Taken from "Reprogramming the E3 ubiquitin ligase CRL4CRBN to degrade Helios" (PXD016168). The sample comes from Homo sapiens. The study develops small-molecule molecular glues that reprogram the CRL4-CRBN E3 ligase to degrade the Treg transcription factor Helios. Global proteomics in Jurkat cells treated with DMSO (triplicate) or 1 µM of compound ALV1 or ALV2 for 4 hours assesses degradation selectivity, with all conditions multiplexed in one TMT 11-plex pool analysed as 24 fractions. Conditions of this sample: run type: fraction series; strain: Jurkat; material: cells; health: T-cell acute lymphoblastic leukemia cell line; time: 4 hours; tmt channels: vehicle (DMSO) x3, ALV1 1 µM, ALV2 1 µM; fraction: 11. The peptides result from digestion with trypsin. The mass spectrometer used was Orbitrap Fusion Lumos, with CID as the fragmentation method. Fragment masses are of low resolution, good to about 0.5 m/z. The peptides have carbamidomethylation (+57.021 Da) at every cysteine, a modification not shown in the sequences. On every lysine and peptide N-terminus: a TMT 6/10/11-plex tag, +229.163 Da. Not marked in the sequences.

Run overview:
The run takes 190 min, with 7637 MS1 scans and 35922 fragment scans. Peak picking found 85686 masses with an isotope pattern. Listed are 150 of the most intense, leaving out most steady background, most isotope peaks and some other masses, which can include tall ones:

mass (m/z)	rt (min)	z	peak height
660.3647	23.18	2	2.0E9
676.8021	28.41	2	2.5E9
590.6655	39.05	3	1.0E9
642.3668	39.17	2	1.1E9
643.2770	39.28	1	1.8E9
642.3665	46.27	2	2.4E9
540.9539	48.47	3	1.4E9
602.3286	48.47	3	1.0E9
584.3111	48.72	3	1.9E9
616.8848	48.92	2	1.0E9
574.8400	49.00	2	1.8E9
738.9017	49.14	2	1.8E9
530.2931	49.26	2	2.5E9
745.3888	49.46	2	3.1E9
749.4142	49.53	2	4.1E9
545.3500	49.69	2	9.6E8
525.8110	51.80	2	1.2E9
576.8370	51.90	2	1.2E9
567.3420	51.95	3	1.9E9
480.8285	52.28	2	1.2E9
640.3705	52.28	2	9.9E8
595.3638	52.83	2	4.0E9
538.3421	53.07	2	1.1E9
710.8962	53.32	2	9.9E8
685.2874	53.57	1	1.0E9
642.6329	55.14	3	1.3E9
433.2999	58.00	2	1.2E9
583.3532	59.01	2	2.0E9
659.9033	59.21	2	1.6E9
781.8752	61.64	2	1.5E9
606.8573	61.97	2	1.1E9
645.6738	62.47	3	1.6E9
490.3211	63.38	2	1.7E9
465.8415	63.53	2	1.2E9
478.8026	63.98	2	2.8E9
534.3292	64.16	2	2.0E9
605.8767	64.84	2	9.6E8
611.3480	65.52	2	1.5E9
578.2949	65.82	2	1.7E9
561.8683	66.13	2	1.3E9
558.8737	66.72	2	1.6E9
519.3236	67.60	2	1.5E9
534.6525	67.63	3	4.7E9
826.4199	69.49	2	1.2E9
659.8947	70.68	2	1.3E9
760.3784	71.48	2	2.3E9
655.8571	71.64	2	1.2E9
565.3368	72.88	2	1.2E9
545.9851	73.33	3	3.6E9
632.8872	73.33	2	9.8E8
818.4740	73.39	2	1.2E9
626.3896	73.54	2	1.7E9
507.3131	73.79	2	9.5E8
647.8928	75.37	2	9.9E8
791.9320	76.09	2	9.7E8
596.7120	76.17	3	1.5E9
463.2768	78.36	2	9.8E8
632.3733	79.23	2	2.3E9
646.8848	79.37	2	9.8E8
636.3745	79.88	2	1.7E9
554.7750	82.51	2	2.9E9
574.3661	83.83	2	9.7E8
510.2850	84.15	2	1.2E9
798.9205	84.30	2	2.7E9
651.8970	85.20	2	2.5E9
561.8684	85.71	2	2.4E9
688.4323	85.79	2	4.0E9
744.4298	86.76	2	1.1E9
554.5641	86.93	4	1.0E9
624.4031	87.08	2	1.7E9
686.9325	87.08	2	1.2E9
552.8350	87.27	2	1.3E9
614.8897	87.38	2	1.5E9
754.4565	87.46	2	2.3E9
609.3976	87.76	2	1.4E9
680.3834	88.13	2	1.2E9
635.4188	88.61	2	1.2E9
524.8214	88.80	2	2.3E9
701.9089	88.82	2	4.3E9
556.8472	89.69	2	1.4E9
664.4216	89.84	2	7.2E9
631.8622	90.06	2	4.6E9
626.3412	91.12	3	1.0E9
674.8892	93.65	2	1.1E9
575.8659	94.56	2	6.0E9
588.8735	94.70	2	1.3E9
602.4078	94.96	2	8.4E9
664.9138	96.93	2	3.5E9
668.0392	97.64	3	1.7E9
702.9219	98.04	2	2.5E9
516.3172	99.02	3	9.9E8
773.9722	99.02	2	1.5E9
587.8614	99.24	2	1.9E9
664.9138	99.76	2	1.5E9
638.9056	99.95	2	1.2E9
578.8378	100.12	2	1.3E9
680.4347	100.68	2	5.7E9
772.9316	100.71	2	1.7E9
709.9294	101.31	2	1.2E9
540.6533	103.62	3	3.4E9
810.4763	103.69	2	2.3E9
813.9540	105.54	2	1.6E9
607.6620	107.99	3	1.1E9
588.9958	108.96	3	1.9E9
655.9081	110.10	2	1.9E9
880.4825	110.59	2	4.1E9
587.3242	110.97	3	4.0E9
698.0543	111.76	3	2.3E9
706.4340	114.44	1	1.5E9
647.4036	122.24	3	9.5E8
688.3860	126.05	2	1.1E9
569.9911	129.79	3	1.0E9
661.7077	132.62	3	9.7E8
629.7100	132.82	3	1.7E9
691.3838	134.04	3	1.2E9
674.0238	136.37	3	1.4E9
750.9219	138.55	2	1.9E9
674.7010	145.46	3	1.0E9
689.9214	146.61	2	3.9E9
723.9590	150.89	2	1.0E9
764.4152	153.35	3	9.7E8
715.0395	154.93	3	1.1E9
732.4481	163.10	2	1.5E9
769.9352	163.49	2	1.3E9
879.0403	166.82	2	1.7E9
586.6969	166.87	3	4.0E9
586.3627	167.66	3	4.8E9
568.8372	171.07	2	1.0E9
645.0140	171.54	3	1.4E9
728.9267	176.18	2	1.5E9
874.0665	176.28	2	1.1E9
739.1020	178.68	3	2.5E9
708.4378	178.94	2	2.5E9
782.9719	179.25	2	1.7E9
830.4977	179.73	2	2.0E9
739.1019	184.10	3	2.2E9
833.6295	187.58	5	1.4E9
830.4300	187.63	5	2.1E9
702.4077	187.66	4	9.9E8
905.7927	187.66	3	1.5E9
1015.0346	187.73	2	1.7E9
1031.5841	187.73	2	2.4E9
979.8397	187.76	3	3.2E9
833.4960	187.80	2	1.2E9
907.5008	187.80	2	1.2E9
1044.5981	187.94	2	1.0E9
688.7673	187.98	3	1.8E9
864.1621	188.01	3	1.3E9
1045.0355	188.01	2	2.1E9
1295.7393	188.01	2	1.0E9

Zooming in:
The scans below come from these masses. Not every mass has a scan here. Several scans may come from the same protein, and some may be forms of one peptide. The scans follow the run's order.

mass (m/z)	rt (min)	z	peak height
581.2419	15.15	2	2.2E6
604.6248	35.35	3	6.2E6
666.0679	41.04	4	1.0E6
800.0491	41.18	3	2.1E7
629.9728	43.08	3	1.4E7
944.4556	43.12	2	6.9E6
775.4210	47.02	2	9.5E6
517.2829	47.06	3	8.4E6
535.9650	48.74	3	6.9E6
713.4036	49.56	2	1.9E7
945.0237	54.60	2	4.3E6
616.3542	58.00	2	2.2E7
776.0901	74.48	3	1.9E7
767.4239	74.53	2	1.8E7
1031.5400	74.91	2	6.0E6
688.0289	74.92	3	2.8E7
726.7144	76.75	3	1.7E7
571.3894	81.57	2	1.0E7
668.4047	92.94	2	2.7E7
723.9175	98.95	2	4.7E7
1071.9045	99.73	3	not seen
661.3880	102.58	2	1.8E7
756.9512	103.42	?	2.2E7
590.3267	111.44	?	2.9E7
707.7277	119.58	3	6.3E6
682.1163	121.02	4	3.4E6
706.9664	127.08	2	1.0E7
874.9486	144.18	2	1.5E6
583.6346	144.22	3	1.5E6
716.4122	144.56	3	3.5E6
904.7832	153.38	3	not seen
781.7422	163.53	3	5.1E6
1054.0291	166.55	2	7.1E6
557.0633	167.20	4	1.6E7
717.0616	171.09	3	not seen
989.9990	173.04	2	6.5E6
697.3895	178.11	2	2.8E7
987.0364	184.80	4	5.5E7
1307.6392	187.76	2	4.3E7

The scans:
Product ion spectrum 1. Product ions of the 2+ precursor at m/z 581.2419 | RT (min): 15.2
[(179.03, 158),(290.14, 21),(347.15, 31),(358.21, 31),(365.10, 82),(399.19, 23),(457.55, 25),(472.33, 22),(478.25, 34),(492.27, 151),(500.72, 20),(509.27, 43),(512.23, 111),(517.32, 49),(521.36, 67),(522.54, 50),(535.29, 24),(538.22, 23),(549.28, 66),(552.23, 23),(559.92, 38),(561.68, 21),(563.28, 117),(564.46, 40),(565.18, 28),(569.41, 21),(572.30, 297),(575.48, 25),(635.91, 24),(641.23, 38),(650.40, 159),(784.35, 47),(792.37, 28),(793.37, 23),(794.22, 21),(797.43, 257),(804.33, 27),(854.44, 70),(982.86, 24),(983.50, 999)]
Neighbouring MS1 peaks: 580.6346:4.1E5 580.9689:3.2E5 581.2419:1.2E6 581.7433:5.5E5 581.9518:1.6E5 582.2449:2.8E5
Match: QYEM[+15.9949]GEC 0.99
From: Splicing factor U2AF 35 kDa subunit (U2AF1, Q01081) (or a close relative)
Fragment ions: 983.50 is b6; 572.30 is p-H2O^2; 797.43 is b4; 650.40 is b3; 179.03 is y1; 512.23 is y4; 365.10 is y3; 854.44 is b5; 521.36 is b2; 641.23 is y5; 358.21 is b1; 347.15 is y3-H2O; 804.33 is y6; 290.14 is y2-H2O

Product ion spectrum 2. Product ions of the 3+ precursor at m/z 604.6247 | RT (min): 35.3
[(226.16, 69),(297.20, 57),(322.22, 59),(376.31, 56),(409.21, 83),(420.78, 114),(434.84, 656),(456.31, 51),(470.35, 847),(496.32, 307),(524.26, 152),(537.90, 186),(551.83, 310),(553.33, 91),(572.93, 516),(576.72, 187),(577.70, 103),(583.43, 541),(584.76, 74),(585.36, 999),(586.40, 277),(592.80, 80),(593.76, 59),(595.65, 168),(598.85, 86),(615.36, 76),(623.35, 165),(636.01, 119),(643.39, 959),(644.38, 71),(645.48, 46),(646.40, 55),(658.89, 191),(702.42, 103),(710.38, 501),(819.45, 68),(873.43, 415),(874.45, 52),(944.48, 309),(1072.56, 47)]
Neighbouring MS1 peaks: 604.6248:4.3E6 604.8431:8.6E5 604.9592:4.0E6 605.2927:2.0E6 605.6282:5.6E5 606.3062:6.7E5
Match: EHFPQAYSVDM[+15.9949]SR 0.99
From: Tyrosine-protein phosphatase non-receptor type 23 (PTPN23, Q9H3S7)
Fragment ions: 585.36 is y10^2; 643.39 is b3; 470.35 is b6^2; 434.84 is b5^2; 710.38 is y6; 873.43 is y7; 551.83 is b7^2; 944.48 is y8; 496.32 is b2; 658.89 is y11^2; 576.72 is y10-NH3^2 or y10-H2O^2; 595.65 is b8^2; 623.35 is y5; 524.26 is y4; 636.01 is b9-H2O^2; 702.42 is b10^2; 598.85 is p-H2O^3; 409.21 is y3; 615.36 is a3; 644.38 is b3 13C; 819.45 is b12^2; 322.22 is b3^2; 874.45 is y7 13C; 1072.56 is y9

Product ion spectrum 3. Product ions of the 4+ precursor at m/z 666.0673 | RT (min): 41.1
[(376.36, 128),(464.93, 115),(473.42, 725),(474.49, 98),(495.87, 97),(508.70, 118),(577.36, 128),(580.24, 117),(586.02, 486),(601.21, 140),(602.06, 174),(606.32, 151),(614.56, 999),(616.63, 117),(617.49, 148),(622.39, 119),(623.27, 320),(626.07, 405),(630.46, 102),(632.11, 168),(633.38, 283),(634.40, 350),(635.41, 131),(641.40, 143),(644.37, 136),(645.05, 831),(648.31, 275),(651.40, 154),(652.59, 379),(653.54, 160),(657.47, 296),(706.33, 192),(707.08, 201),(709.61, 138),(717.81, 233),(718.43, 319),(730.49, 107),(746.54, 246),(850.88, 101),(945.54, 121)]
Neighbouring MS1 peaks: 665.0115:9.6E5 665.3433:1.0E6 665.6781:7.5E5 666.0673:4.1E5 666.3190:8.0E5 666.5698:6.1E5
Match: GMN[+0.9840]GDSSENQALGPQPNQDDK 0.65 / GMNGDSSEN[+0.9840]QALGPQPNQDDK 0.10 / something else 0.25
From: Beta/gamma crystallin domain-containing protein 1 (CRYBG1, Q9Y4K1), if the peptide is right
Fragment ions, taking the likeliest candidate: 614.56 is y9^2; 473.42 is y6^2; 586.02 is y8^2; 626.07 is b10^2; 652.59 is b11-H2O^2; 746.54 is b13^2; 717.81 is b12^2; 706.33 is y11^2; 606.32 is y3; 376.36 is y1; 945.54 is y6

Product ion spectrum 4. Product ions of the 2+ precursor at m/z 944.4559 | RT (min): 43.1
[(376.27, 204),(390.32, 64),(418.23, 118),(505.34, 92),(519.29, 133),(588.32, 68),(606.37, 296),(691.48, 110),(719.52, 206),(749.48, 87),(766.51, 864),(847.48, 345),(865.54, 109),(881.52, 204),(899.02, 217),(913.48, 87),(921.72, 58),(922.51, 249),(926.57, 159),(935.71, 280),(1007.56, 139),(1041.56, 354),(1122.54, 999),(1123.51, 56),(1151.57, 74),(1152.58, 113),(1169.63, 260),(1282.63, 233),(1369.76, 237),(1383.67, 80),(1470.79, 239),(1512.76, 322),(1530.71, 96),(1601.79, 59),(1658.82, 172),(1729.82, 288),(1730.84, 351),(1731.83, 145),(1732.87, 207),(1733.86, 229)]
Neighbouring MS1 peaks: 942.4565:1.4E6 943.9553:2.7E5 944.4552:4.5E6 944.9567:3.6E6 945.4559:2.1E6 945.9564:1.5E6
Match: GMTSLQCDCTEK 0.99
From: DCN1-like protein 5 (DCUN1D5, Q9BTE7)
Fragment ions: 1122.54 is b8; 766.51 is y4; 1041.56 is y6; 847.48 is b6; 1512.76 is b11; 606.37 is b4 or y3; 935.71 is p-H2O^2; 1169.63 is y7; 1470.79 is y10; 1369.76 is y9; 1282.63 is y8 or b9; 719.52 is b5; 376.27 is y1; 881.52 is y5; 1007.56 is b7; 519.29 is b3; 418.23 is b2; 1152.58 is y7-NH3; 691.48 is a5; 505.34 is y2; 749.48 is y4-NH3; 1383.67 is b10; 1151.57 is y7-H2O; 588.32 is b4-H2O; 390.32 is a2; 1601.79 is y11; 1123.51 is b8 13C

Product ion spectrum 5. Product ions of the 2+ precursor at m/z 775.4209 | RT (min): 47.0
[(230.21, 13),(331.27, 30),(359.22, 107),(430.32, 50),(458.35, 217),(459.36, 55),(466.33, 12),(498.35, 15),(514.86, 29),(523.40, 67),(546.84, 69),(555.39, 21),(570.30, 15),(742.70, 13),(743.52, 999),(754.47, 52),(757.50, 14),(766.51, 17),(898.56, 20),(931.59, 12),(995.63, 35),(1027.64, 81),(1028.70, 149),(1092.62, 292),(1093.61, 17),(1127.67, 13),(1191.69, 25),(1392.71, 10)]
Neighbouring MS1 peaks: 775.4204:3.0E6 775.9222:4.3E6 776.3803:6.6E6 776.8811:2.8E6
Match: EVPPPYDM[+15.9949]K 0.99
From: E3 ubiquitin-protein ligase RBBP6 (RBBP6, Q7Z6E9)
Fragment ions: 1092.62 is y7; 458.35 is b2; 359.22 is b1; 1027.64 is b7; 546.84 is y7^2; 523.40 is y2; 459.36 is b2 13C; 430.32 is a2; 995.63 is y6; 331.27 is a1; 1191.69 is y8; 555.39 is b3; 898.56 is y5; 1093.61 is y7 13C

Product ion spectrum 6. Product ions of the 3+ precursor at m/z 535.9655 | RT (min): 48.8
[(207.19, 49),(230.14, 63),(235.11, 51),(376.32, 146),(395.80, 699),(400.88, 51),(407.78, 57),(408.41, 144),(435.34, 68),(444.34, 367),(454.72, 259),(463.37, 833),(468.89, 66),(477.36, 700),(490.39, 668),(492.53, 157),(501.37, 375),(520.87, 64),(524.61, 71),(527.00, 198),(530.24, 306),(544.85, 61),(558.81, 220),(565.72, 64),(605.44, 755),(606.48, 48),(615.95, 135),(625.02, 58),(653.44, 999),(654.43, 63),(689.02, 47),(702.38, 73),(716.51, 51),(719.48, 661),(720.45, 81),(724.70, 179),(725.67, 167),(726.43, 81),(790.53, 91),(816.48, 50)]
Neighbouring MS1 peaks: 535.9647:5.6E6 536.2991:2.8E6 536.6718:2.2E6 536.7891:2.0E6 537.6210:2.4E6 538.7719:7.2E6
Match: FLDNPHYNK 0.99
From: Eukaryotic translation initiation factor 2-alpha kinase 3 (EIF2AK3, Q9NZJ5)
Fragment ions: 653.44 is y3; 605.44 is b3; 477.36 is b6^2; 395.80 is y4^2; 490.39 is y2 or b2; 719.48 is b4; 501.37 is y6^2; 444.34 is y5^2; 530.24 is p-H2O^3; 558.81 is y7^2 or b7^2; 376.32 is y1; 790.53 is y4; 720.45 is b4 13C; 702.38 is b4-NH3; 654.43 is y3 13C; 816.48 is b5

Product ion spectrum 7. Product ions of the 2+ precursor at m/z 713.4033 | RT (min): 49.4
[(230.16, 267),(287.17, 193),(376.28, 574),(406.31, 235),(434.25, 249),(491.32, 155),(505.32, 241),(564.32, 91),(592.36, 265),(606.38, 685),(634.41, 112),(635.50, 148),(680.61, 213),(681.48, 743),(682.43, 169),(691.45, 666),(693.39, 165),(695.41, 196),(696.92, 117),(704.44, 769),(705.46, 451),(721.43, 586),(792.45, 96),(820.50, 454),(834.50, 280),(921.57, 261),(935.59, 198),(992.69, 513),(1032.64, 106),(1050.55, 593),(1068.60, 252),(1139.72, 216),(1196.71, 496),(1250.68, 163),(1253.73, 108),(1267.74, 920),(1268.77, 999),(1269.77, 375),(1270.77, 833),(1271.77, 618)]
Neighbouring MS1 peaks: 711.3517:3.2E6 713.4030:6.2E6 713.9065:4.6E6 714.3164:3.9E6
Match: GFGTEVTEK 0.99
From: Ethanolamine kinase 1 (ETNK1, Q9HBU6)
Fragment ions: 704.44 is p-H2O^2; 606.38 is y3; 1050.55 is b8; 721.43 is b5; 376.28 is y1; 992.69 is y7; 820.50 is b6; 705.46 is y4; 834.50 is y5; 592.36 is b4; 921.57 is b7; 434.25 is b2; 505.32 is y2; 406.31 is a2; 1139.72 is y8; 935.59 is y6; 287.17 is b1; 693.39 is a5; 491.32 is b3; 1032.64 is b8-H2O; 792.45 is a6; 564.32 is a4

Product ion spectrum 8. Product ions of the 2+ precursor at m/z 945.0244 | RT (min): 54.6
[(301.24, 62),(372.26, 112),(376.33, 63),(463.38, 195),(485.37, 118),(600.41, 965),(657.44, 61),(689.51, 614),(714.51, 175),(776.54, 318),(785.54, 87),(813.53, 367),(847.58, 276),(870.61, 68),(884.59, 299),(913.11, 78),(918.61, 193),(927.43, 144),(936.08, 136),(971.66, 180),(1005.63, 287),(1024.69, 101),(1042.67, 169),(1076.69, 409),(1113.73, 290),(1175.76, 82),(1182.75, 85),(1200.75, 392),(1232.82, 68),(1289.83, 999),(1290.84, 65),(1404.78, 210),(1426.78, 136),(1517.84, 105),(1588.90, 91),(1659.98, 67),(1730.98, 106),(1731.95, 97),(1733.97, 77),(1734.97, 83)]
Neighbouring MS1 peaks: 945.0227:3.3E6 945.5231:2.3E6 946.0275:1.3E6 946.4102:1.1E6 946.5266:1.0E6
Match: AALDGGVASAASPESK 0.99
From: Beta/gamma crystallin domain-containing protein 1 (CRYBG1, Q9Y4K1)
Fragment ions: 1289.83 is y12; 600.41 is b4; 689.51 is y4; 1076.69 is y9; 1200.75 is b12; 813.53 is b7; 776.54 is y5; 884.59 is b8; 1113.73 is b11; 1005.63 is y8; 847.58 is y6; 1404.78 is y13; 463.38 is y2; 918.61 is y7; 971.66 is b9; 714.51 is b6; 1042.67 is b10; 936.08 is p-H2O^2; 1426.78 is b14; 485.37 is b3; 372.26 is b2; 1517.84 is y14; 1024.69 is b10-H2O; 1588.90 is y15; 785.54 is a7; 1182.75 is b12-H2O; 1175.76 is y10; 1232.82 is y11; 1290.84 is y12 13C; 376.33 is y1; 301.24 is b1; 657.44 is b5

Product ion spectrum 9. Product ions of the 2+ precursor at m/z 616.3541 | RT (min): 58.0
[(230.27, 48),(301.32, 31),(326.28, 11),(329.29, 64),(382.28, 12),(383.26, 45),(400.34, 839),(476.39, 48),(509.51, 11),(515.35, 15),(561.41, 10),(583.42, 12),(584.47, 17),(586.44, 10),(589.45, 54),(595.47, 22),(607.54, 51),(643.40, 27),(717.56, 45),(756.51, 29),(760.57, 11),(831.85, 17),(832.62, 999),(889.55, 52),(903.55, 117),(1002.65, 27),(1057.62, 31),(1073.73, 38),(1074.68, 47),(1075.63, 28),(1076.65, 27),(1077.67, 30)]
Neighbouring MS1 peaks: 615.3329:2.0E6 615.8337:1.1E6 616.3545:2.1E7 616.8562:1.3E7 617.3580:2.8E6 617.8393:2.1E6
Match: VFLQDGPAR 0.99
From: Anaphase-promoting complex subunit 2 (ANAPC2, Q9UJX6)
Fragment ions: 832.62 is b5; 400.34 is y4; 903.55 is y8; 329.29 is b1; 589.45 is b3; 889.55 is b6; 607.54 is p-H2O^2; 476.39 is b2; 717.56 is b4; 383.26 is y4-NH3; 1057.62 is b8; 301.32 is a1; 756.51 is y7; 643.40 is y6; 326.28 is y3-NH3

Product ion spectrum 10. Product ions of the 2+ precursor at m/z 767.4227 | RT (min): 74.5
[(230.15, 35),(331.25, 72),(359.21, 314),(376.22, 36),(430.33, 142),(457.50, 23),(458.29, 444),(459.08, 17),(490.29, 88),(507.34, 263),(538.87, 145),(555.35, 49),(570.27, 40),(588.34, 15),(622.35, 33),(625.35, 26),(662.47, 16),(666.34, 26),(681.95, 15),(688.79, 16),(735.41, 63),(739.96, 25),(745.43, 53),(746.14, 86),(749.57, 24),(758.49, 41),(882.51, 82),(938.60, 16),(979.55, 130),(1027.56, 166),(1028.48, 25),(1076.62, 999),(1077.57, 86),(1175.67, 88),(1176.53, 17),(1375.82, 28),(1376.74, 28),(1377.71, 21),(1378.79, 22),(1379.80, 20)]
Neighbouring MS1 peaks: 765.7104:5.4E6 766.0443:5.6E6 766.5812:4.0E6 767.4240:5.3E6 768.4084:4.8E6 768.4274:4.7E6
Relative to scan 5, this peptide measures about 16.00 Da lighter. Shared peaks include scan 5's b1, b2, b3 and b7. Shifted by that mass, divided by the ion's charge: scan 5's y2 to 507.34, y5 to 882.51, y6 to 979.55, y7 to 1076.62, y7^2 to 538.87.
Match: EVPPPYDMK 0.99
From: E3 ubiquitin-protein ligase RBBP6 (RBBP6, Q7Z6E9)
Fragment ions: 1076.62 is y7; 458.29 is b2; 359.21 is b1; 507.34 is y2; 1027.56 is b7; 538.87 is y7^2; 430.33 is a2; 979.55 is y6; 1175.67 is y8; 490.29 is y2-NH3 or y6^2; 1077.57 is y7 13C; 882.51 is y5; 331.25 is a1; 555.35 is b3; 758.49 is p-H2O^2; 376.22 is y1; 622.35 is y3; 1028.48 is b7 13C; 749.57 is b5; 1176.53 is y8 13C

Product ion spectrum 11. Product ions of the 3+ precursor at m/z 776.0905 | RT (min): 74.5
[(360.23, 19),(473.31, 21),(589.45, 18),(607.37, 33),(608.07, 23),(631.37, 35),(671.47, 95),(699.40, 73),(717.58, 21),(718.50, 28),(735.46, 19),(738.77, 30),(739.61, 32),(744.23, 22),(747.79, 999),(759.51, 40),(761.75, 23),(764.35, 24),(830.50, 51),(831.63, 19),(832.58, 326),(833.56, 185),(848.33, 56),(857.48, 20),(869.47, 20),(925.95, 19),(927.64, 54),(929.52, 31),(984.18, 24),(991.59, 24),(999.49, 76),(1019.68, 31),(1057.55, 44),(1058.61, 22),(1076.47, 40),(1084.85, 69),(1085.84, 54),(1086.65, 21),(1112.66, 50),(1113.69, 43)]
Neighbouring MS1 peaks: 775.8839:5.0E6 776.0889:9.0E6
Match: VFLQDGPARPASPEAGNTLR as its M+1 isotope 0.95
From: Anaphase-promoting complex subunit 2 (ANAPC2, Q9UJX6)
Fragment ions: 747.79 is y15^2; 832.58 is b5; 833.56 is b5 13C; 699.40 is b4-H2O; 1112.66 is y11; 1057.55 is b8; 1113.69 is y11 13C; 631.37 is y6; 607.37 is b9^2; 1019.68 is b18^2; 1058.61 is b8 13C; 717.58 is b4; 857.48 is y8; 589.45 is b3

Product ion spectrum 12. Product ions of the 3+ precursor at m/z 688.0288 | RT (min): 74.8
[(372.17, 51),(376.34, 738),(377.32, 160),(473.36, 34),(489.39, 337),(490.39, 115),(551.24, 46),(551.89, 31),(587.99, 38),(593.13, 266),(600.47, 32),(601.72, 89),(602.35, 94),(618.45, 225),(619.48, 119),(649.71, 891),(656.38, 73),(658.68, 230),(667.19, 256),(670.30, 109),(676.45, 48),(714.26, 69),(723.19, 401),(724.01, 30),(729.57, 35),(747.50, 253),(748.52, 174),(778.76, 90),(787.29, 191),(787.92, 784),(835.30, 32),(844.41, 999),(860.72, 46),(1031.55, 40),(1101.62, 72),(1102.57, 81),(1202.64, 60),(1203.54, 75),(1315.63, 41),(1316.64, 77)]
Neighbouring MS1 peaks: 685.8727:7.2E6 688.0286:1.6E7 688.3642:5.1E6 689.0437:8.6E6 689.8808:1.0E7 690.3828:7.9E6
Match: QQGQDDEATLEELK 0.90
From: DNA-binding protein RFX7 (RFX7, Q2KHR2)
Fragment ions: 649.71 is b10-H2O^2; 376.34 is y1; 723.19 is b11^2; 489.39 is y2; 747.50 is y4; 658.68 is b10^2; 618.45 is y3; 787.29 is b12^2; 377.32 is y1 13C; 619.48 is y3 13C; 490.39 is y2 13C; 601.72 is b9^2; 1101.62 is b8; 1202.64 is b9; 551.24 is b8^2; 860.72 is y5; 1315.63 is b10; 729.57 is y4-H2O; 600.47 is y3-H2O

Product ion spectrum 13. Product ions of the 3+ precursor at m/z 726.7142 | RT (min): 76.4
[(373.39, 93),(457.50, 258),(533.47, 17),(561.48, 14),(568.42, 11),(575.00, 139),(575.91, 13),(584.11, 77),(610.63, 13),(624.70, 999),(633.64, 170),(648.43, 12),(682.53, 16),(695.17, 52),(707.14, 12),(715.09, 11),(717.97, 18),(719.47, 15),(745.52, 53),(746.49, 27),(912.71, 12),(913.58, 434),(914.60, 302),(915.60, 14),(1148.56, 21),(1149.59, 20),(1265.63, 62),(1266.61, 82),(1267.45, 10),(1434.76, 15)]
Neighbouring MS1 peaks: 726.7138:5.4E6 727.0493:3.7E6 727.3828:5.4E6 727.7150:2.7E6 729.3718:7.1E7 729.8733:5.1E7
Match: DQFVCGETVPAPSANK 0.90
From: Diphthamide biosynthesis protein 3 (DPH3, Q96FX2)
Fragment ions: 624.70 is b9-H2O^2; 913.58 is y7; 914.60 is y7 13C; 457.50 is y7^2; 633.64 is b9^2; 575.00 is b8-H2O^2; 373.39 is y5^2; 584.11 is b8^2; 1265.63 is b9; 745.52 is y5; 746.49 is y5 13C; 1148.56 is b8-H2O; 719.47 is b4; 648.43 is y4

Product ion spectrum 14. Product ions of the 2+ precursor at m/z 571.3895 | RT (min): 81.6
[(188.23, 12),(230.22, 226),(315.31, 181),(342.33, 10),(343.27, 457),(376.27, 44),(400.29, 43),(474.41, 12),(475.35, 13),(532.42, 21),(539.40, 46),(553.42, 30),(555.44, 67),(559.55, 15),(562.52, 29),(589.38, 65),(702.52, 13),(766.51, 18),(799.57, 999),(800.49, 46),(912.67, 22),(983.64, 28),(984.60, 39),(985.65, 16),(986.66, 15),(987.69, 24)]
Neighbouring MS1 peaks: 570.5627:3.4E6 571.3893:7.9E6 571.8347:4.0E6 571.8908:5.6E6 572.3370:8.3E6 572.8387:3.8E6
Match: IPIGGVK 0.99
From: E3 ubiquitin-protein ligase RBBP6 (RBBP6, Q7Z6E9)
Fragment ions: 799.57 is y6; 343.27 is b1; 315.31 is a1; 589.38 is y4; 800.49 is y6 13C; 376.27 is y1; 400.29 is y6^2; 553.42 is b3; 562.52 is p-H2O^2; 532.42 is y3; 766.51 is b6; 475.35 is y2

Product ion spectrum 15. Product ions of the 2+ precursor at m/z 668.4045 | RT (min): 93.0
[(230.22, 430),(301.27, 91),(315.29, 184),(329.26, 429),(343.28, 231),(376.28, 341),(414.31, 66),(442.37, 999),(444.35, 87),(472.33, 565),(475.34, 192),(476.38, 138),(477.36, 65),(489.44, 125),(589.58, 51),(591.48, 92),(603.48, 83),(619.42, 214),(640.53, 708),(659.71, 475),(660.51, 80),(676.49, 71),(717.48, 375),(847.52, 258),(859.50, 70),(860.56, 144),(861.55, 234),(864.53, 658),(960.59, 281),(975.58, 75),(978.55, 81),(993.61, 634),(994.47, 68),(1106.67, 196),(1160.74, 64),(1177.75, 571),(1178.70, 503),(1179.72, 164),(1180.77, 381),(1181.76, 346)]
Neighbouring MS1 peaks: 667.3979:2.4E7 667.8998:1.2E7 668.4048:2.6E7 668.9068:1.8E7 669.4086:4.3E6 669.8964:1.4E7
Match: IEFGGNIK 0.99
From: Remodeling and spacing factor 1 (RSF1, Q96T23)
Fragment ions: 864.53 is y6; 993.61 is y7; 472.33 is b2; 659.71 is p-H2O^2; 717.48 is y5; 376.28 is y1; 960.59 is b7; 847.52 is b6; 343.28 is b1; 619.42 is b3; 315.29 is a1; 489.44 is y2; 591.48 is a3; 444.35 is a2; 603.48 is y3; 975.58 is y7-H2O; 676.49 is b4; 994.47 is y7 13C

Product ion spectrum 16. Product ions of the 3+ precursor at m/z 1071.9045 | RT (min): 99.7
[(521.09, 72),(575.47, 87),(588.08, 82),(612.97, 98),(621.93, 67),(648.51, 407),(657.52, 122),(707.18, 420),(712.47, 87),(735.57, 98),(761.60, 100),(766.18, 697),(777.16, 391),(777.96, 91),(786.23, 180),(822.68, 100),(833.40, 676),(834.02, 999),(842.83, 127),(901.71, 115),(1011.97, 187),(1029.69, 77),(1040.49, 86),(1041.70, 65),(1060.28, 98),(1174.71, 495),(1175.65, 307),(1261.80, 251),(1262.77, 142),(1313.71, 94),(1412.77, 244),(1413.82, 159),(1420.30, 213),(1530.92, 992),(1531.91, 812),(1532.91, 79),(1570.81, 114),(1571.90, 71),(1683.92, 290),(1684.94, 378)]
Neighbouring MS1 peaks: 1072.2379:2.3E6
Match: QEGPATQVDSAVGTLPATSPQSTSVQAK 0.90
From: a variant or close relative of Treacle protein (TCOF1, Q13428)
Fragment ions: 1530.92 is y13; 1531.91 is y13 13C; 766.18 is y13^2; 833.40 is b15-H2O^2; 1174.71 is y9; 707.18 is b12^2; 777.16 is b14-H2O^2; 1684.94 is b15 13C; 1175.65 is y9 13C; 1683.92 is b15; 1261.80 is y10; 1412.77 is b12; 786.23 is b14^2; 1413.82 is b12 13C; 1262.77 is y10 13C; 842.83 is b15^2; 657.52 is b11^2 or y4-NH3; 901.71 is y16^2; 1570.81 is b14; 822.68 is y14^2; 761.60 is y5; 1060.28 is b20-H2O^2; 735.57 is b13^2; 1313.71 is b11; 712.47 is b5; 575.47 is y3; 1040.49 is b8; 588.08 is y9^2; 521.09 is b8^2; 1571.90 is b14 13C; 621.93 is b10^2

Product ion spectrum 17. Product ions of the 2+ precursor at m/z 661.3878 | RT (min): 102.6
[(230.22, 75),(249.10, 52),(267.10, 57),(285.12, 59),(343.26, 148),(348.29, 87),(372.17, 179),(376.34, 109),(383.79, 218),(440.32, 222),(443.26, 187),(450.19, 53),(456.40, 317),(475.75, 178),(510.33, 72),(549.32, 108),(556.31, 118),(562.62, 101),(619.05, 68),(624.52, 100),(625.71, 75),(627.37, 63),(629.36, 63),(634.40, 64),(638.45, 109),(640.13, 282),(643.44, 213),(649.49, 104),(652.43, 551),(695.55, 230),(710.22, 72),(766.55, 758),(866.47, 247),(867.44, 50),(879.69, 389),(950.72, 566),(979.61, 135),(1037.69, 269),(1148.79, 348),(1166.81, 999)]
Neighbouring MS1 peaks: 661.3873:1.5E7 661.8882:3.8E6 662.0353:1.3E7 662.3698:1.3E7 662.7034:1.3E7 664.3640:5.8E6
Match: ILPAAALASEH 0.99
From: E3 ubiquitin-protein ligase RBBP6 (RBBP6, Q7Z6E9)
Fragment ions: 1166.81 is b10; 766.55 is b6; 950.72 is b8; 652.43 is p-H2O^2; 879.69 is b7; 1148.79 is b10-H2O; 456.40 is b2; 1037.69 is b9; 866.47 is y9; 695.55 is b5; 443.26 is y4; 372.17 is y3; 343.26 is b1; 979.61 is y10; 556.31 is y5; 376.34 is y8-H2O^2; 624.52 is b4; 627.37 is y6; 285.12 is y2; 267.10 is y2-H2O; 867.44 is y9 13C

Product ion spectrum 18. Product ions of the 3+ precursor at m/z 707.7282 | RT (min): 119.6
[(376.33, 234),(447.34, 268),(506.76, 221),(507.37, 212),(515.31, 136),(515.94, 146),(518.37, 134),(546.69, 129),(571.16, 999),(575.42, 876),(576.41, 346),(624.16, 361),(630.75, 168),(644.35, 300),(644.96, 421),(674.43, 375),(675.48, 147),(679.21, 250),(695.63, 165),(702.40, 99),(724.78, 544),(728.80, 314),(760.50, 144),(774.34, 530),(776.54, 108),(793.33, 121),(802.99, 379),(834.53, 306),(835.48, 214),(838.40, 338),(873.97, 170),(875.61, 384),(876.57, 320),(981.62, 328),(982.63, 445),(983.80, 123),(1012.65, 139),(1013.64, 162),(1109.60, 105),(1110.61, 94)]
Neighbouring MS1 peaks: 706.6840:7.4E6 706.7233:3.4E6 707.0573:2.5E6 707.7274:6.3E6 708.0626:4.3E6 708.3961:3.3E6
Match: LGVNYVHQFCVGAAK 0.99
From: Zinc finger SWIM domain-containing protein 8 (ZSWIM8, A7E2V4)
Fragment ions: 571.16 is b8^2; 575.42 is y4; 724.78 is b10^2; 774.34 is b11^2; 875.61 is b6; 674.43 is y5; 624.16 is y9^2; 576.41 is y4 13C; 838.40 is b13^2; 981.62 is y7; 834.53 is y6; 644.35 is b9^2; 447.34 is y2; 376.33 is y1; 506.76 is b7^2; 675.48 is y5 13C; 1012.65 is b7; 518.37 is y3; 776.54 is b5; 1109.60 is y8

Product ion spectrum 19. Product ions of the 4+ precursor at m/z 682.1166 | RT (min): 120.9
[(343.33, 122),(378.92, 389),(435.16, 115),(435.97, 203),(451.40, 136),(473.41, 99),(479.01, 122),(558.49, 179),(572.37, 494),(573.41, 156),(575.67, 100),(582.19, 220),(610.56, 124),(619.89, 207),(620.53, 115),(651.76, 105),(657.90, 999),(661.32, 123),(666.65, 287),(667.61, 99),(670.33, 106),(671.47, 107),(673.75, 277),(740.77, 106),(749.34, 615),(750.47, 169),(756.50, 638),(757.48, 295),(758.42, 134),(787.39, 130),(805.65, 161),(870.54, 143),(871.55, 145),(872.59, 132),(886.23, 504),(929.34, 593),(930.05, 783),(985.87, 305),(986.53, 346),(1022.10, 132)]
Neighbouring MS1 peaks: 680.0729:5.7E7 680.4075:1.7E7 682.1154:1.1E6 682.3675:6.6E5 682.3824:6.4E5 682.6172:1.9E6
Match: AAAELALSCLPHAHALNPNEIQR 0.90
From: Zinc finger SWIM domain-containing protein 8 (ZSWIM8, A7E2V4)
Fragment ions: 756.50 is y6 or b6; 749.34 is y13^2; 929.34 is y16^2; 572.37 is b4; 378.92 is y6^2 or b6^2; 985.87 is b17^2 or y17^2; 805.65 is y14^2; 573.41 is b4 13C; 870.54 is y7

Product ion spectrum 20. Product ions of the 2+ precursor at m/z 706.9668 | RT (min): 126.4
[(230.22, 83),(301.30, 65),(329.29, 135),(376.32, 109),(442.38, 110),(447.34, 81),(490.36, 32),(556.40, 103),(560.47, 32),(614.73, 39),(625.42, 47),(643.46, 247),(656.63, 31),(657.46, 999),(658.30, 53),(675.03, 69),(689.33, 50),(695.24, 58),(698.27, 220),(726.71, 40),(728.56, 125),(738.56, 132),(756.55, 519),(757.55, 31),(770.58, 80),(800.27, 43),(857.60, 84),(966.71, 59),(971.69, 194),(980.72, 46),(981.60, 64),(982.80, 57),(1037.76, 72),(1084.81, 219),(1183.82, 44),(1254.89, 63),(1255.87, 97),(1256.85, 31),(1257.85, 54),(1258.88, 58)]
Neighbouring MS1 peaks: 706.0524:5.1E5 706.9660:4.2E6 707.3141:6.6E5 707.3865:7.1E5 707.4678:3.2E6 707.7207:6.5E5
Match: VINSIPLAK 0.99
From: Centrosomal protein of 57 kDa (CEP57, Q86XR8)
Fragment ions: 657.46 is y4; 756.55 is b5; 643.46 is b4; 698.27 is p-H2O^2; 1084.81 is y8; 971.69 is y7; 329.29 is b1; 738.56 is b5-H2O; 728.56 is a5; 442.38 is b2; 376.32 is y1; 556.40 is b3; 857.60 is y6; 447.34 is y2; 770.58 is y5; 1037.76 is b8; 301.30 is a1; 966.71 is b7; 658.30 is y4 13C; 625.42 is b4-H2O; 560.47 is y3; 757.55 is b5 13C

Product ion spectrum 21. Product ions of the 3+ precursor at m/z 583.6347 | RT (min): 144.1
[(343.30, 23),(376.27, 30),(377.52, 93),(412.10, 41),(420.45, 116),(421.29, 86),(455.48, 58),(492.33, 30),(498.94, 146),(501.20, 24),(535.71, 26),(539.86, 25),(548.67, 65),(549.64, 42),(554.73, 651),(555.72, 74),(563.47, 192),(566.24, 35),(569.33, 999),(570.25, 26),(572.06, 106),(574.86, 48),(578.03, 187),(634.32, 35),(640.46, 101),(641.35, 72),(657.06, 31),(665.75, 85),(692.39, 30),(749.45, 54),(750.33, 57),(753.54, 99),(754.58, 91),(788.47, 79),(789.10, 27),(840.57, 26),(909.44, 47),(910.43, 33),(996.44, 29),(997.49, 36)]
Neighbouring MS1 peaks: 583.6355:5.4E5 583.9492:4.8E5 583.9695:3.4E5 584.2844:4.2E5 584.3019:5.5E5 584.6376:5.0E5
Match: LPSLLSCDDVNMR 0.99
From: Interferon-related developmental regulator 1 (IFRD1, O00458)
Fragment ions: 578.03 is p-H2O^3; 498.94 is y8^2; 640.46 is b4; 753.54 is b5; 377.52 is b5^2; 665.75 is b10^2; 455.48 is y7^2; 749.45 is y6; 909.44 is y7; 634.32 is y5; 910.43 is y7 13C; 996.44 is y8; 840.57 is b6; 343.30 is b1

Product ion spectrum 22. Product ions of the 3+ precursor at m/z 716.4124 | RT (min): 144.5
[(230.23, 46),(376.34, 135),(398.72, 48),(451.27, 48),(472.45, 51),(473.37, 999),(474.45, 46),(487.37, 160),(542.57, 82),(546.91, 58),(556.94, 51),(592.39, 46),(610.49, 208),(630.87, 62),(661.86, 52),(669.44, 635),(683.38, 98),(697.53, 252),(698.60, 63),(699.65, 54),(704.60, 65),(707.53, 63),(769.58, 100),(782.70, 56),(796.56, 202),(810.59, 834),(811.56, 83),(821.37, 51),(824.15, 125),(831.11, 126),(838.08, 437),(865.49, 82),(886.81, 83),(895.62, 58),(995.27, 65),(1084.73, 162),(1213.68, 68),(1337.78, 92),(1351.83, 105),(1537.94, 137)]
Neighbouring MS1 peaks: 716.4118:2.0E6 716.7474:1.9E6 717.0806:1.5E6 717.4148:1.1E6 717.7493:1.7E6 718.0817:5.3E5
Match: GSLPILPQGCVWHPK 0.99
From: WD repeat and coiled-coil-containing protein (WDCP, Q9H6R7)
Fragment ions: 473.37 is y2; 810.59 is b6; 669.44 is y9^2; 838.08 is b13^2; 697.53 is b5; 610.49 is y3; 796.56 is y4; 487.37 is b3; 1537.94 is b12; 376.34 is y1; 831.11 is y12^2; 1351.83 is b11; 769.58 is b12^2; 1337.78 is y9; 811.56 is b6 13C; 886.81 is b14^2; 698.60 is b5 13C; 546.91 is b9^2; 895.62 is y5; 556.94 is y7^2; 398.72 is y4^2; 474.45 is y2 13C

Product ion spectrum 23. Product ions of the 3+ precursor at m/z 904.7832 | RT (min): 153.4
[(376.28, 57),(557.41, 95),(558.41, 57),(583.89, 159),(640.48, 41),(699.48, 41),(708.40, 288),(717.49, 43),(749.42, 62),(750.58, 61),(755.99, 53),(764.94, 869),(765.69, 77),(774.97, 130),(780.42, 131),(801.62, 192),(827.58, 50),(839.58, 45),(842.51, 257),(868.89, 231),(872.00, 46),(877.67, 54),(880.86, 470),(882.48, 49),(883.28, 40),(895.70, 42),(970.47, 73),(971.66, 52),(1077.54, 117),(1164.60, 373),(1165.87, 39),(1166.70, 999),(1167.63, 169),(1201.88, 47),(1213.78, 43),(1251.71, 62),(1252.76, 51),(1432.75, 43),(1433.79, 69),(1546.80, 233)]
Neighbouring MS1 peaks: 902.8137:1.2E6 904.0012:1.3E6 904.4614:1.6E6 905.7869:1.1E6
Match: DCQFPEASPATLPVQPAELCPR 0.90
From: Isoform 2 of DNA-directed RNA polymerase II subunit RPB11-b1 (POLR2J2, Q9GZM3-2)
Fragment ions: 1166.70 is y10; 764.94 is b12-H2O^2; 1164.60 is b8; 708.40 is b11-H2O^2; 842.51 is y7; 1546.80 is b12; 1167.63 is y10 13C; 583.89 is y10^2; 780.42 is b4; 774.97 is y14^2; 1077.54 is b7; 970.47 is y8; 877.67 is b5; 971.66 is y8 13C; 872.00 is b14^2; 640.48 is y11^2

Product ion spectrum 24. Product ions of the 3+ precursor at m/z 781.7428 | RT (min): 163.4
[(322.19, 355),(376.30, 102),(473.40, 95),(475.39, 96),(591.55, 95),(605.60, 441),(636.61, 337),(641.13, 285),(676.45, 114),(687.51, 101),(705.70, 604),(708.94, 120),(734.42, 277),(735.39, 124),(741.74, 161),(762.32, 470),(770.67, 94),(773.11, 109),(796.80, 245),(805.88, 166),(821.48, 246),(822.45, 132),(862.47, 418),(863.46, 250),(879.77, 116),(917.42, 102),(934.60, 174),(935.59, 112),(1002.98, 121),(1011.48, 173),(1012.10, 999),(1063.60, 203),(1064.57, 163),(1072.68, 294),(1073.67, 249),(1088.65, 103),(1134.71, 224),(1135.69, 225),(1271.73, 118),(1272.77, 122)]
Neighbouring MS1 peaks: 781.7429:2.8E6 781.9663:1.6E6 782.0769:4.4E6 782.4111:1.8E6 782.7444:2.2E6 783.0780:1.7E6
Match: WFNGQPIHAELSPVTDFR 0.99
From: Splicing factor U2AF 35 kDa subunit (U2AF1, Q01081)
Fragment ions: 705.70 is b10^2; 762.32 is b11^2; 605.60 is b8^2; 862.47 is b5; 322.19 is y2; 636.61 is y11^2; 1072.68 is b7; 641.13 is b9^2; 734.42 is y6 or b4; 863.46 is b5 13C; 1073.67 is b7 13C; 821.48 is y7; 1134.71 is y10; 1063.60 is y9; 934.60 is y8; 1011.48 is b16^2; 805.88 is y14^2 or b12^2; 1064.57 is y9 13C; 741.74 is y13^2; 822.45 is y7 13C; 1271.73 is y11; 935.59 is y8 13C

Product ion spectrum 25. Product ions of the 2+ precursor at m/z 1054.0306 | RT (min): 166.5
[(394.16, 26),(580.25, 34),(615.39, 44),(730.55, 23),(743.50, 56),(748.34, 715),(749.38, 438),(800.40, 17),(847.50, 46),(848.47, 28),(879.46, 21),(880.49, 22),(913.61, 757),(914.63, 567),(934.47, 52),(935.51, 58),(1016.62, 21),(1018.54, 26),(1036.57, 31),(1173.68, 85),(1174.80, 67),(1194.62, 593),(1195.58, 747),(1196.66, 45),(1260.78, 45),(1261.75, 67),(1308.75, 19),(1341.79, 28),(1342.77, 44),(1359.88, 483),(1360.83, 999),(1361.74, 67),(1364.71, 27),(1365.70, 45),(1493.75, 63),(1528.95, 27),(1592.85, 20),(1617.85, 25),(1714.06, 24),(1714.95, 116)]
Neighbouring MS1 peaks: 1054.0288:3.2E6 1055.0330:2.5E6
Match: QASVGAGIPYSVPAWSCQ 0.99
From: Acetyl-CoA acetyltransferase, cytosolic (ACAT2, Q9BWD1)
Fragment ions: 913.61 is b8; 748.34 is y6; 1194.62 is y10; 914.63 is b8 13C; 1359.88 is b12; 749.38 is y6 13C; 1173.68 is b10; 1174.80 is b10 13C; 743.50 is b6; 934.47 is y8; 847.50 is y7; 1260.78 is b11; 615.39 is b4; 1342.77 is b12-NH3; 580.25 is y4; 848.47 is y7 13C; 1341.79 is b12-H2O; 1364.71 is y12; 394.16 is y3; 1714.06 is b15; 800.40 is b7

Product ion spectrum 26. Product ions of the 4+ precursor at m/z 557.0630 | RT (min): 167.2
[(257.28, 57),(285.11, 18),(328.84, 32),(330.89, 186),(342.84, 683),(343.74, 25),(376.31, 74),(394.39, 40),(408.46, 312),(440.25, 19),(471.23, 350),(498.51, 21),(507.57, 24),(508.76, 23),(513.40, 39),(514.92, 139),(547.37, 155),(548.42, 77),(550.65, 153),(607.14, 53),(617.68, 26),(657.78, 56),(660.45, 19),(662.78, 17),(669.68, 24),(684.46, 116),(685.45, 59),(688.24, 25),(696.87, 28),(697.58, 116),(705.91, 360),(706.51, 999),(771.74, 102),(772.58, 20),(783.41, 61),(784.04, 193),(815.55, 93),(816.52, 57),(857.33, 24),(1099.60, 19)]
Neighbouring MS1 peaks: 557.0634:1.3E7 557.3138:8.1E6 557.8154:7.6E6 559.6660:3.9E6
Match: AFVHMPTLPNLDFHK 0.99
From: DNA-binding protein RFX7 (RFX7, Q2KHR2)
Fragment ions: 342.84 is b4^2; 705.91 is y10^2; 471.23 is y10^3; 408.46 is b5^2; 330.89 is y3^2; 547.37 is b3; 550.65 is y7^2; 514.92 is y11^3; 684.46 is b4; 771.74 is y11^2; 815.55 is b5; 376.31 is y1; 783.41 is b12^2; 685.45 is b4 13C; 816.52 is b5 13C; 257.28 is y2^2; 607.14 is y8^2; 513.40 is y2; 507.57 is b7^2; 669.68 is b10^2; 498.51 is b7-H2O^2; 1099.60 is y7; 660.45 is y3

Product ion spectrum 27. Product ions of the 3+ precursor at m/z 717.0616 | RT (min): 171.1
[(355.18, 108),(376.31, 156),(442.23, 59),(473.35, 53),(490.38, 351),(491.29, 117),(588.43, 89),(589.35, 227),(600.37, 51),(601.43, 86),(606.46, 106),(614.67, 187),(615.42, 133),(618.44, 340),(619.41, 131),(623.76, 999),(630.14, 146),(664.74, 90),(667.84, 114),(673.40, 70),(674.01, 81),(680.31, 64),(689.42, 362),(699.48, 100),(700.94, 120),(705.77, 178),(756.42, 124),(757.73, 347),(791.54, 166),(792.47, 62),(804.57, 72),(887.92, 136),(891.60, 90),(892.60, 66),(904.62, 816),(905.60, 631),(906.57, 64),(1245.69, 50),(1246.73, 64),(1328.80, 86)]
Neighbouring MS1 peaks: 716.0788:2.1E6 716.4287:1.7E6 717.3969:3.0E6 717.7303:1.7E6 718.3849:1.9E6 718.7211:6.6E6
Match: TFLEALPQESWQNK 0.99
From: Caspase-10 (CASP10, Q92851)
Fragment ions: 623.76 is y8^2; 904.62 is b6; 490.38 is y2; 757.73 is b11-H2O^2; 618.44 is y3; 791.54 is b5; 376.31 is y1; 630.14 is b9^2; 887.92 is b13^2; 619.41 is y3 13C; 491.29 is y2 13C; 891.60 is y5; 601.43 is y3-NH3; 1328.80 is b10-NH3; 804.57 is y4; 673.40 is b10^2; 892.60 is y5 13C; 680.31 is y9^2; 792.47 is b5 13C; 473.35 is y2-NH3; 600.37 is y3-H2O; 1245.69 is y8

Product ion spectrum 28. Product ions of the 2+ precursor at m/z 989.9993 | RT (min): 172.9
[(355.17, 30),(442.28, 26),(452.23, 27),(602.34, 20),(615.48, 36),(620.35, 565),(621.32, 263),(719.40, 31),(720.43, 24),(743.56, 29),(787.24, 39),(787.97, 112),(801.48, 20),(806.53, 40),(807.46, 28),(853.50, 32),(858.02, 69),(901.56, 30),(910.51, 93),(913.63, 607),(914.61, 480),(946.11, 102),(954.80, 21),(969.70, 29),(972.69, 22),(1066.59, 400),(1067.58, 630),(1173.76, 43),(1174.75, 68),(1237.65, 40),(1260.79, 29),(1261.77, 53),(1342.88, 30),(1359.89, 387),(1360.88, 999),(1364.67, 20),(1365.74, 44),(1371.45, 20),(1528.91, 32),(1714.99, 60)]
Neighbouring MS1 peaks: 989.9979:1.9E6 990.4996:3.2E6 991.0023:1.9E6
Against scan 25, the neutral mass is about 128.06 Da lighter. Shared peaks include that scan's b4, b6, b8, b10, b11 and b12. Shifted by that mass: that scan's y4 to 452.23 (y3 here), y6 to 620.35 (y5 here), y7 to 719.40 (y6 here), y8 to 806.53 (y7 here), y10 to 1066.59 (y9 here).
Match: QASVGAGIPYSVPAWSC 0.99
From: Acetyl-CoA acetyltransferase, cytosolic (ACAT2, Q9BWD1)
Fragment ions: 913.63 is b8; 620.35 is y5; 1066.59 is y9; 1359.89 is b12; 621.32 is y5 13C; 1173.76 is b10; 806.53 is y7; 615.48 is b4; 719.40 is y6; 1342.88 is b12-NH3; 1260.79 is b11; 743.56 is b6; 452.23 is y3; 1364.67 is y13; 602.34 is y5-H2O

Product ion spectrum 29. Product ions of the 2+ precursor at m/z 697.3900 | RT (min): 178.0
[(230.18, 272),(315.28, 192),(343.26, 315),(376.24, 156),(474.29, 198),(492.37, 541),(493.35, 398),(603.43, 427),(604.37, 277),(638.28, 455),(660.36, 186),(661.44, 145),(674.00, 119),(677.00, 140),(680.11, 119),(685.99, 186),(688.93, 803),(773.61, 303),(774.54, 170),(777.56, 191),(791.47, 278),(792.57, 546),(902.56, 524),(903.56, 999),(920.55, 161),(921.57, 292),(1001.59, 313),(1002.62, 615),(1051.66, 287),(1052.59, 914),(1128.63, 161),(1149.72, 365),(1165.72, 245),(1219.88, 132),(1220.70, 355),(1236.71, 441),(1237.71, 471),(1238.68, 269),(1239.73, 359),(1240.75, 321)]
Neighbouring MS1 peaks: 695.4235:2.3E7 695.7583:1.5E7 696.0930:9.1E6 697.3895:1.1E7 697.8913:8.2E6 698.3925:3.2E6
Match: LMEGLEVFAR 0.99
From: N-alpha-acetyltransferase 80 (NAA80, Q93015)
Fragment ions: 492.37 is y4; 902.56 is b6; 603.43 is b3; 343.26 is b1; 1001.59 is b7; 773.61 is b5; 1051.66 is y9; 791.47 is y7; 474.29 is b2; 315.28 is a1; 660.36 is b4; 774.54 is b5 13C; 920.55 is y8; 376.24 is y3-NH3

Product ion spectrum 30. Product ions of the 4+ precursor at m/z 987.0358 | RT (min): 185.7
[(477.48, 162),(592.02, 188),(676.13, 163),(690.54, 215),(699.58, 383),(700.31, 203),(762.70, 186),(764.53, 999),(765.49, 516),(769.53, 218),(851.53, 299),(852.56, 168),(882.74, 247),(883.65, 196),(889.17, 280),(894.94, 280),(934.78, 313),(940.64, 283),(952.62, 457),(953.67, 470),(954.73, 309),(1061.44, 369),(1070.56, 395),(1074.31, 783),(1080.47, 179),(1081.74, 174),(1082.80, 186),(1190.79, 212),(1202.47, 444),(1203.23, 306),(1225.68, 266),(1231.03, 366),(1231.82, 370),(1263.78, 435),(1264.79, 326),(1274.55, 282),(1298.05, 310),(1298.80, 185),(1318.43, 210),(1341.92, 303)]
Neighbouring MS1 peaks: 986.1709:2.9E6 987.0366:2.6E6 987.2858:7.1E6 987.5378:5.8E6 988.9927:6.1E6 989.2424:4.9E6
Match: EVTPILAQTQSSGPQTSTTPQVLSPTITSPPNALPR as its M+1 isotope 0.85 / something else 0.15
From: Cell division cycle protein 27 homolog (CDC27, P30260)
Fragment ions: 764.53 is y7; 765.49 is y7 13C; 953.67 is b7; 952.62 is y9; 1202.47 is y23^2; 1263.78 is y12; 1231.03 is y24^2; 1264.79 is y12 13C; 1298.05 is b23^2; 954.73 is b7 13C; 851.53 is y8; 1274.55 is y25^2; 882.74 is b6; 769.53 is b5; 592.02 is b9^2; 1081.74 is b8; 852.56 is y8 13C; 676.13 is y13^2

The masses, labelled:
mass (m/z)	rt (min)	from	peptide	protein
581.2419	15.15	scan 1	QYEM[+15.9949]GEC	U2AF1 (or a close relative)
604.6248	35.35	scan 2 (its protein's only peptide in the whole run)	EHFPQAYSVDM[+15.9949]SR	PTPN23 (rests on one peptide)
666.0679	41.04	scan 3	GMN[+0.9840]GDSSENQALGPQPNQDDK (uncertain)	CRYBG1, if the peptide is right
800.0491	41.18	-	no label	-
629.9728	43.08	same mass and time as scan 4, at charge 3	GMTSLQCDCTEK	DCUN1D5
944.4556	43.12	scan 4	GMTSLQCDCTEK	DCUN1D5
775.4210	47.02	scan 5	EVPPPYDM[+15.9949]K	RBBP6
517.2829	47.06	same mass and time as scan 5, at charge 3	EVPPPYDM[+15.9949]K	RBBP6
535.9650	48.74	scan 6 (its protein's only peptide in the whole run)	FLDNPHYNK	EIF2AK3 (rests on one peptide)
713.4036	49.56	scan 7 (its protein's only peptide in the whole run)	GFGTEVTEK	ETNK1 (rests on one peptide)
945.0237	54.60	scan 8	AALDGGVASAASPESK	CRYBG1
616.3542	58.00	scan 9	VFLQDGPAR	ANAPC2
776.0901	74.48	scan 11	VFLQDGPARPASPEAGNTLR as its M+1 isotope	ANAPC2
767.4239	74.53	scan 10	EVPPPYDMK	RBBP6
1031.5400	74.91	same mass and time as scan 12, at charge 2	QQGQDDEATLEELK	RFX7
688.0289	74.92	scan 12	QQGQDDEATLEELK	RFX7
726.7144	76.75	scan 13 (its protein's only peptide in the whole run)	DQFVCGETVPAPSANK	DPH3 (rests on one peptide)
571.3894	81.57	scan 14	IPIGGVK	RBBP6
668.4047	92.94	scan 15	IEFGGNIK	RSF1
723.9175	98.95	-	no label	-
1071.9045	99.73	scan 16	QEGPATQVDSAVGTLPATSPQSTSVQAK	a variant or close relative of TCOF1
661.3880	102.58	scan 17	ILPAAALASEH	RBBP6
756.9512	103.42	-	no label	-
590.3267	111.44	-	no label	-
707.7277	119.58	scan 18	LGVNYVHQFCVGAAK	ZSWIM8
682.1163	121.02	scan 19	AAAELALSCLPHAHALNPNEIQR	ZSWIM8
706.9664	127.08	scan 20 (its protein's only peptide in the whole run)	VINSIPLAK	CEP57 (rests on one peptide)
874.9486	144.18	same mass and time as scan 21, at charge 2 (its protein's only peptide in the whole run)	LPSLLSCDDVNMR	IFRD1 (rests on one peptide)
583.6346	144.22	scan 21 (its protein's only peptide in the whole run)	LPSLLSCDDVNMR	IFRD1 (rests on one peptide)
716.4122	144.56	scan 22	GSLPILPQGCVWHPK	WDCP
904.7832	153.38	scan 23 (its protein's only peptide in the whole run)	DCQFPEASPATLPVQPAELCPR	POLR2J2 (rests on one peptide)
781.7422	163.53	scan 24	WFNGQPIHAELSPVTDFR	U2AF1
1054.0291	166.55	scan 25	QASVGAGIPYSVPAWSCQ	ACAT2
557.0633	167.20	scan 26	AFVHMPTLPNLDFHK	RFX7
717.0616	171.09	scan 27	TFLEALPQESWQNK	CASP10
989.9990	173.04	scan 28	QASVGAGIPYSVPAWSC	ACAT2
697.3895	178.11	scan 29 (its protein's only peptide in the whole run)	LMEGLEVFAR	NAA80 (rests on one peptide)
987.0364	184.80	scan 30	EVTPILAQTQSSGPQTSTTPQVLSPTITSPPNALPR as its M+1 isotope	CDC27
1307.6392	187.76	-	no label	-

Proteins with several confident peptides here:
- Scans 1 and 24: 2 peptides of Splicing factor U2AF 35 kDa subunit (U2AF1, Q01081). These scans cover residues 134-151 and 157-163 of its 240 residues. 1 of the peptides could also come from a close relative.
- Scans 5, 10, 14 and 17: 3 peptides of E3 ubiquitin-protein ligase RBBP6 (RBBP6, Q7Z6E9). These scans cover residues 75-81, 436-446 and 801-809 of its 1792 residues.
- Scans 9 and 11: 2 peptides of Anaphase-promoting complex subunit 2 (ANAPC2, Q9UJX6). These scans cover residues 303-322 of its 822 residues.
- Scans 12 and 26: 2 peptides of DNA-binding protein RFX7 (RFX7, Q2KHR2). These scans cover residues 183-197 and 1411-1424 of its 1460 residues.
- Scans 18 and 19: 2 peptides of Zinc finger SWIM domain-containing protein 8 (ZSWIM8, A7E2V4). These scans cover residues 1357-1379 and 1710-1724 of its 1837 residues.
- Scans 25 and 28: 2 peptides of Acetyl-CoA acetyltransferase, cytosolic (ACAT2, Q9BWD1). These scans cover residues 72-89 of its 397 residues.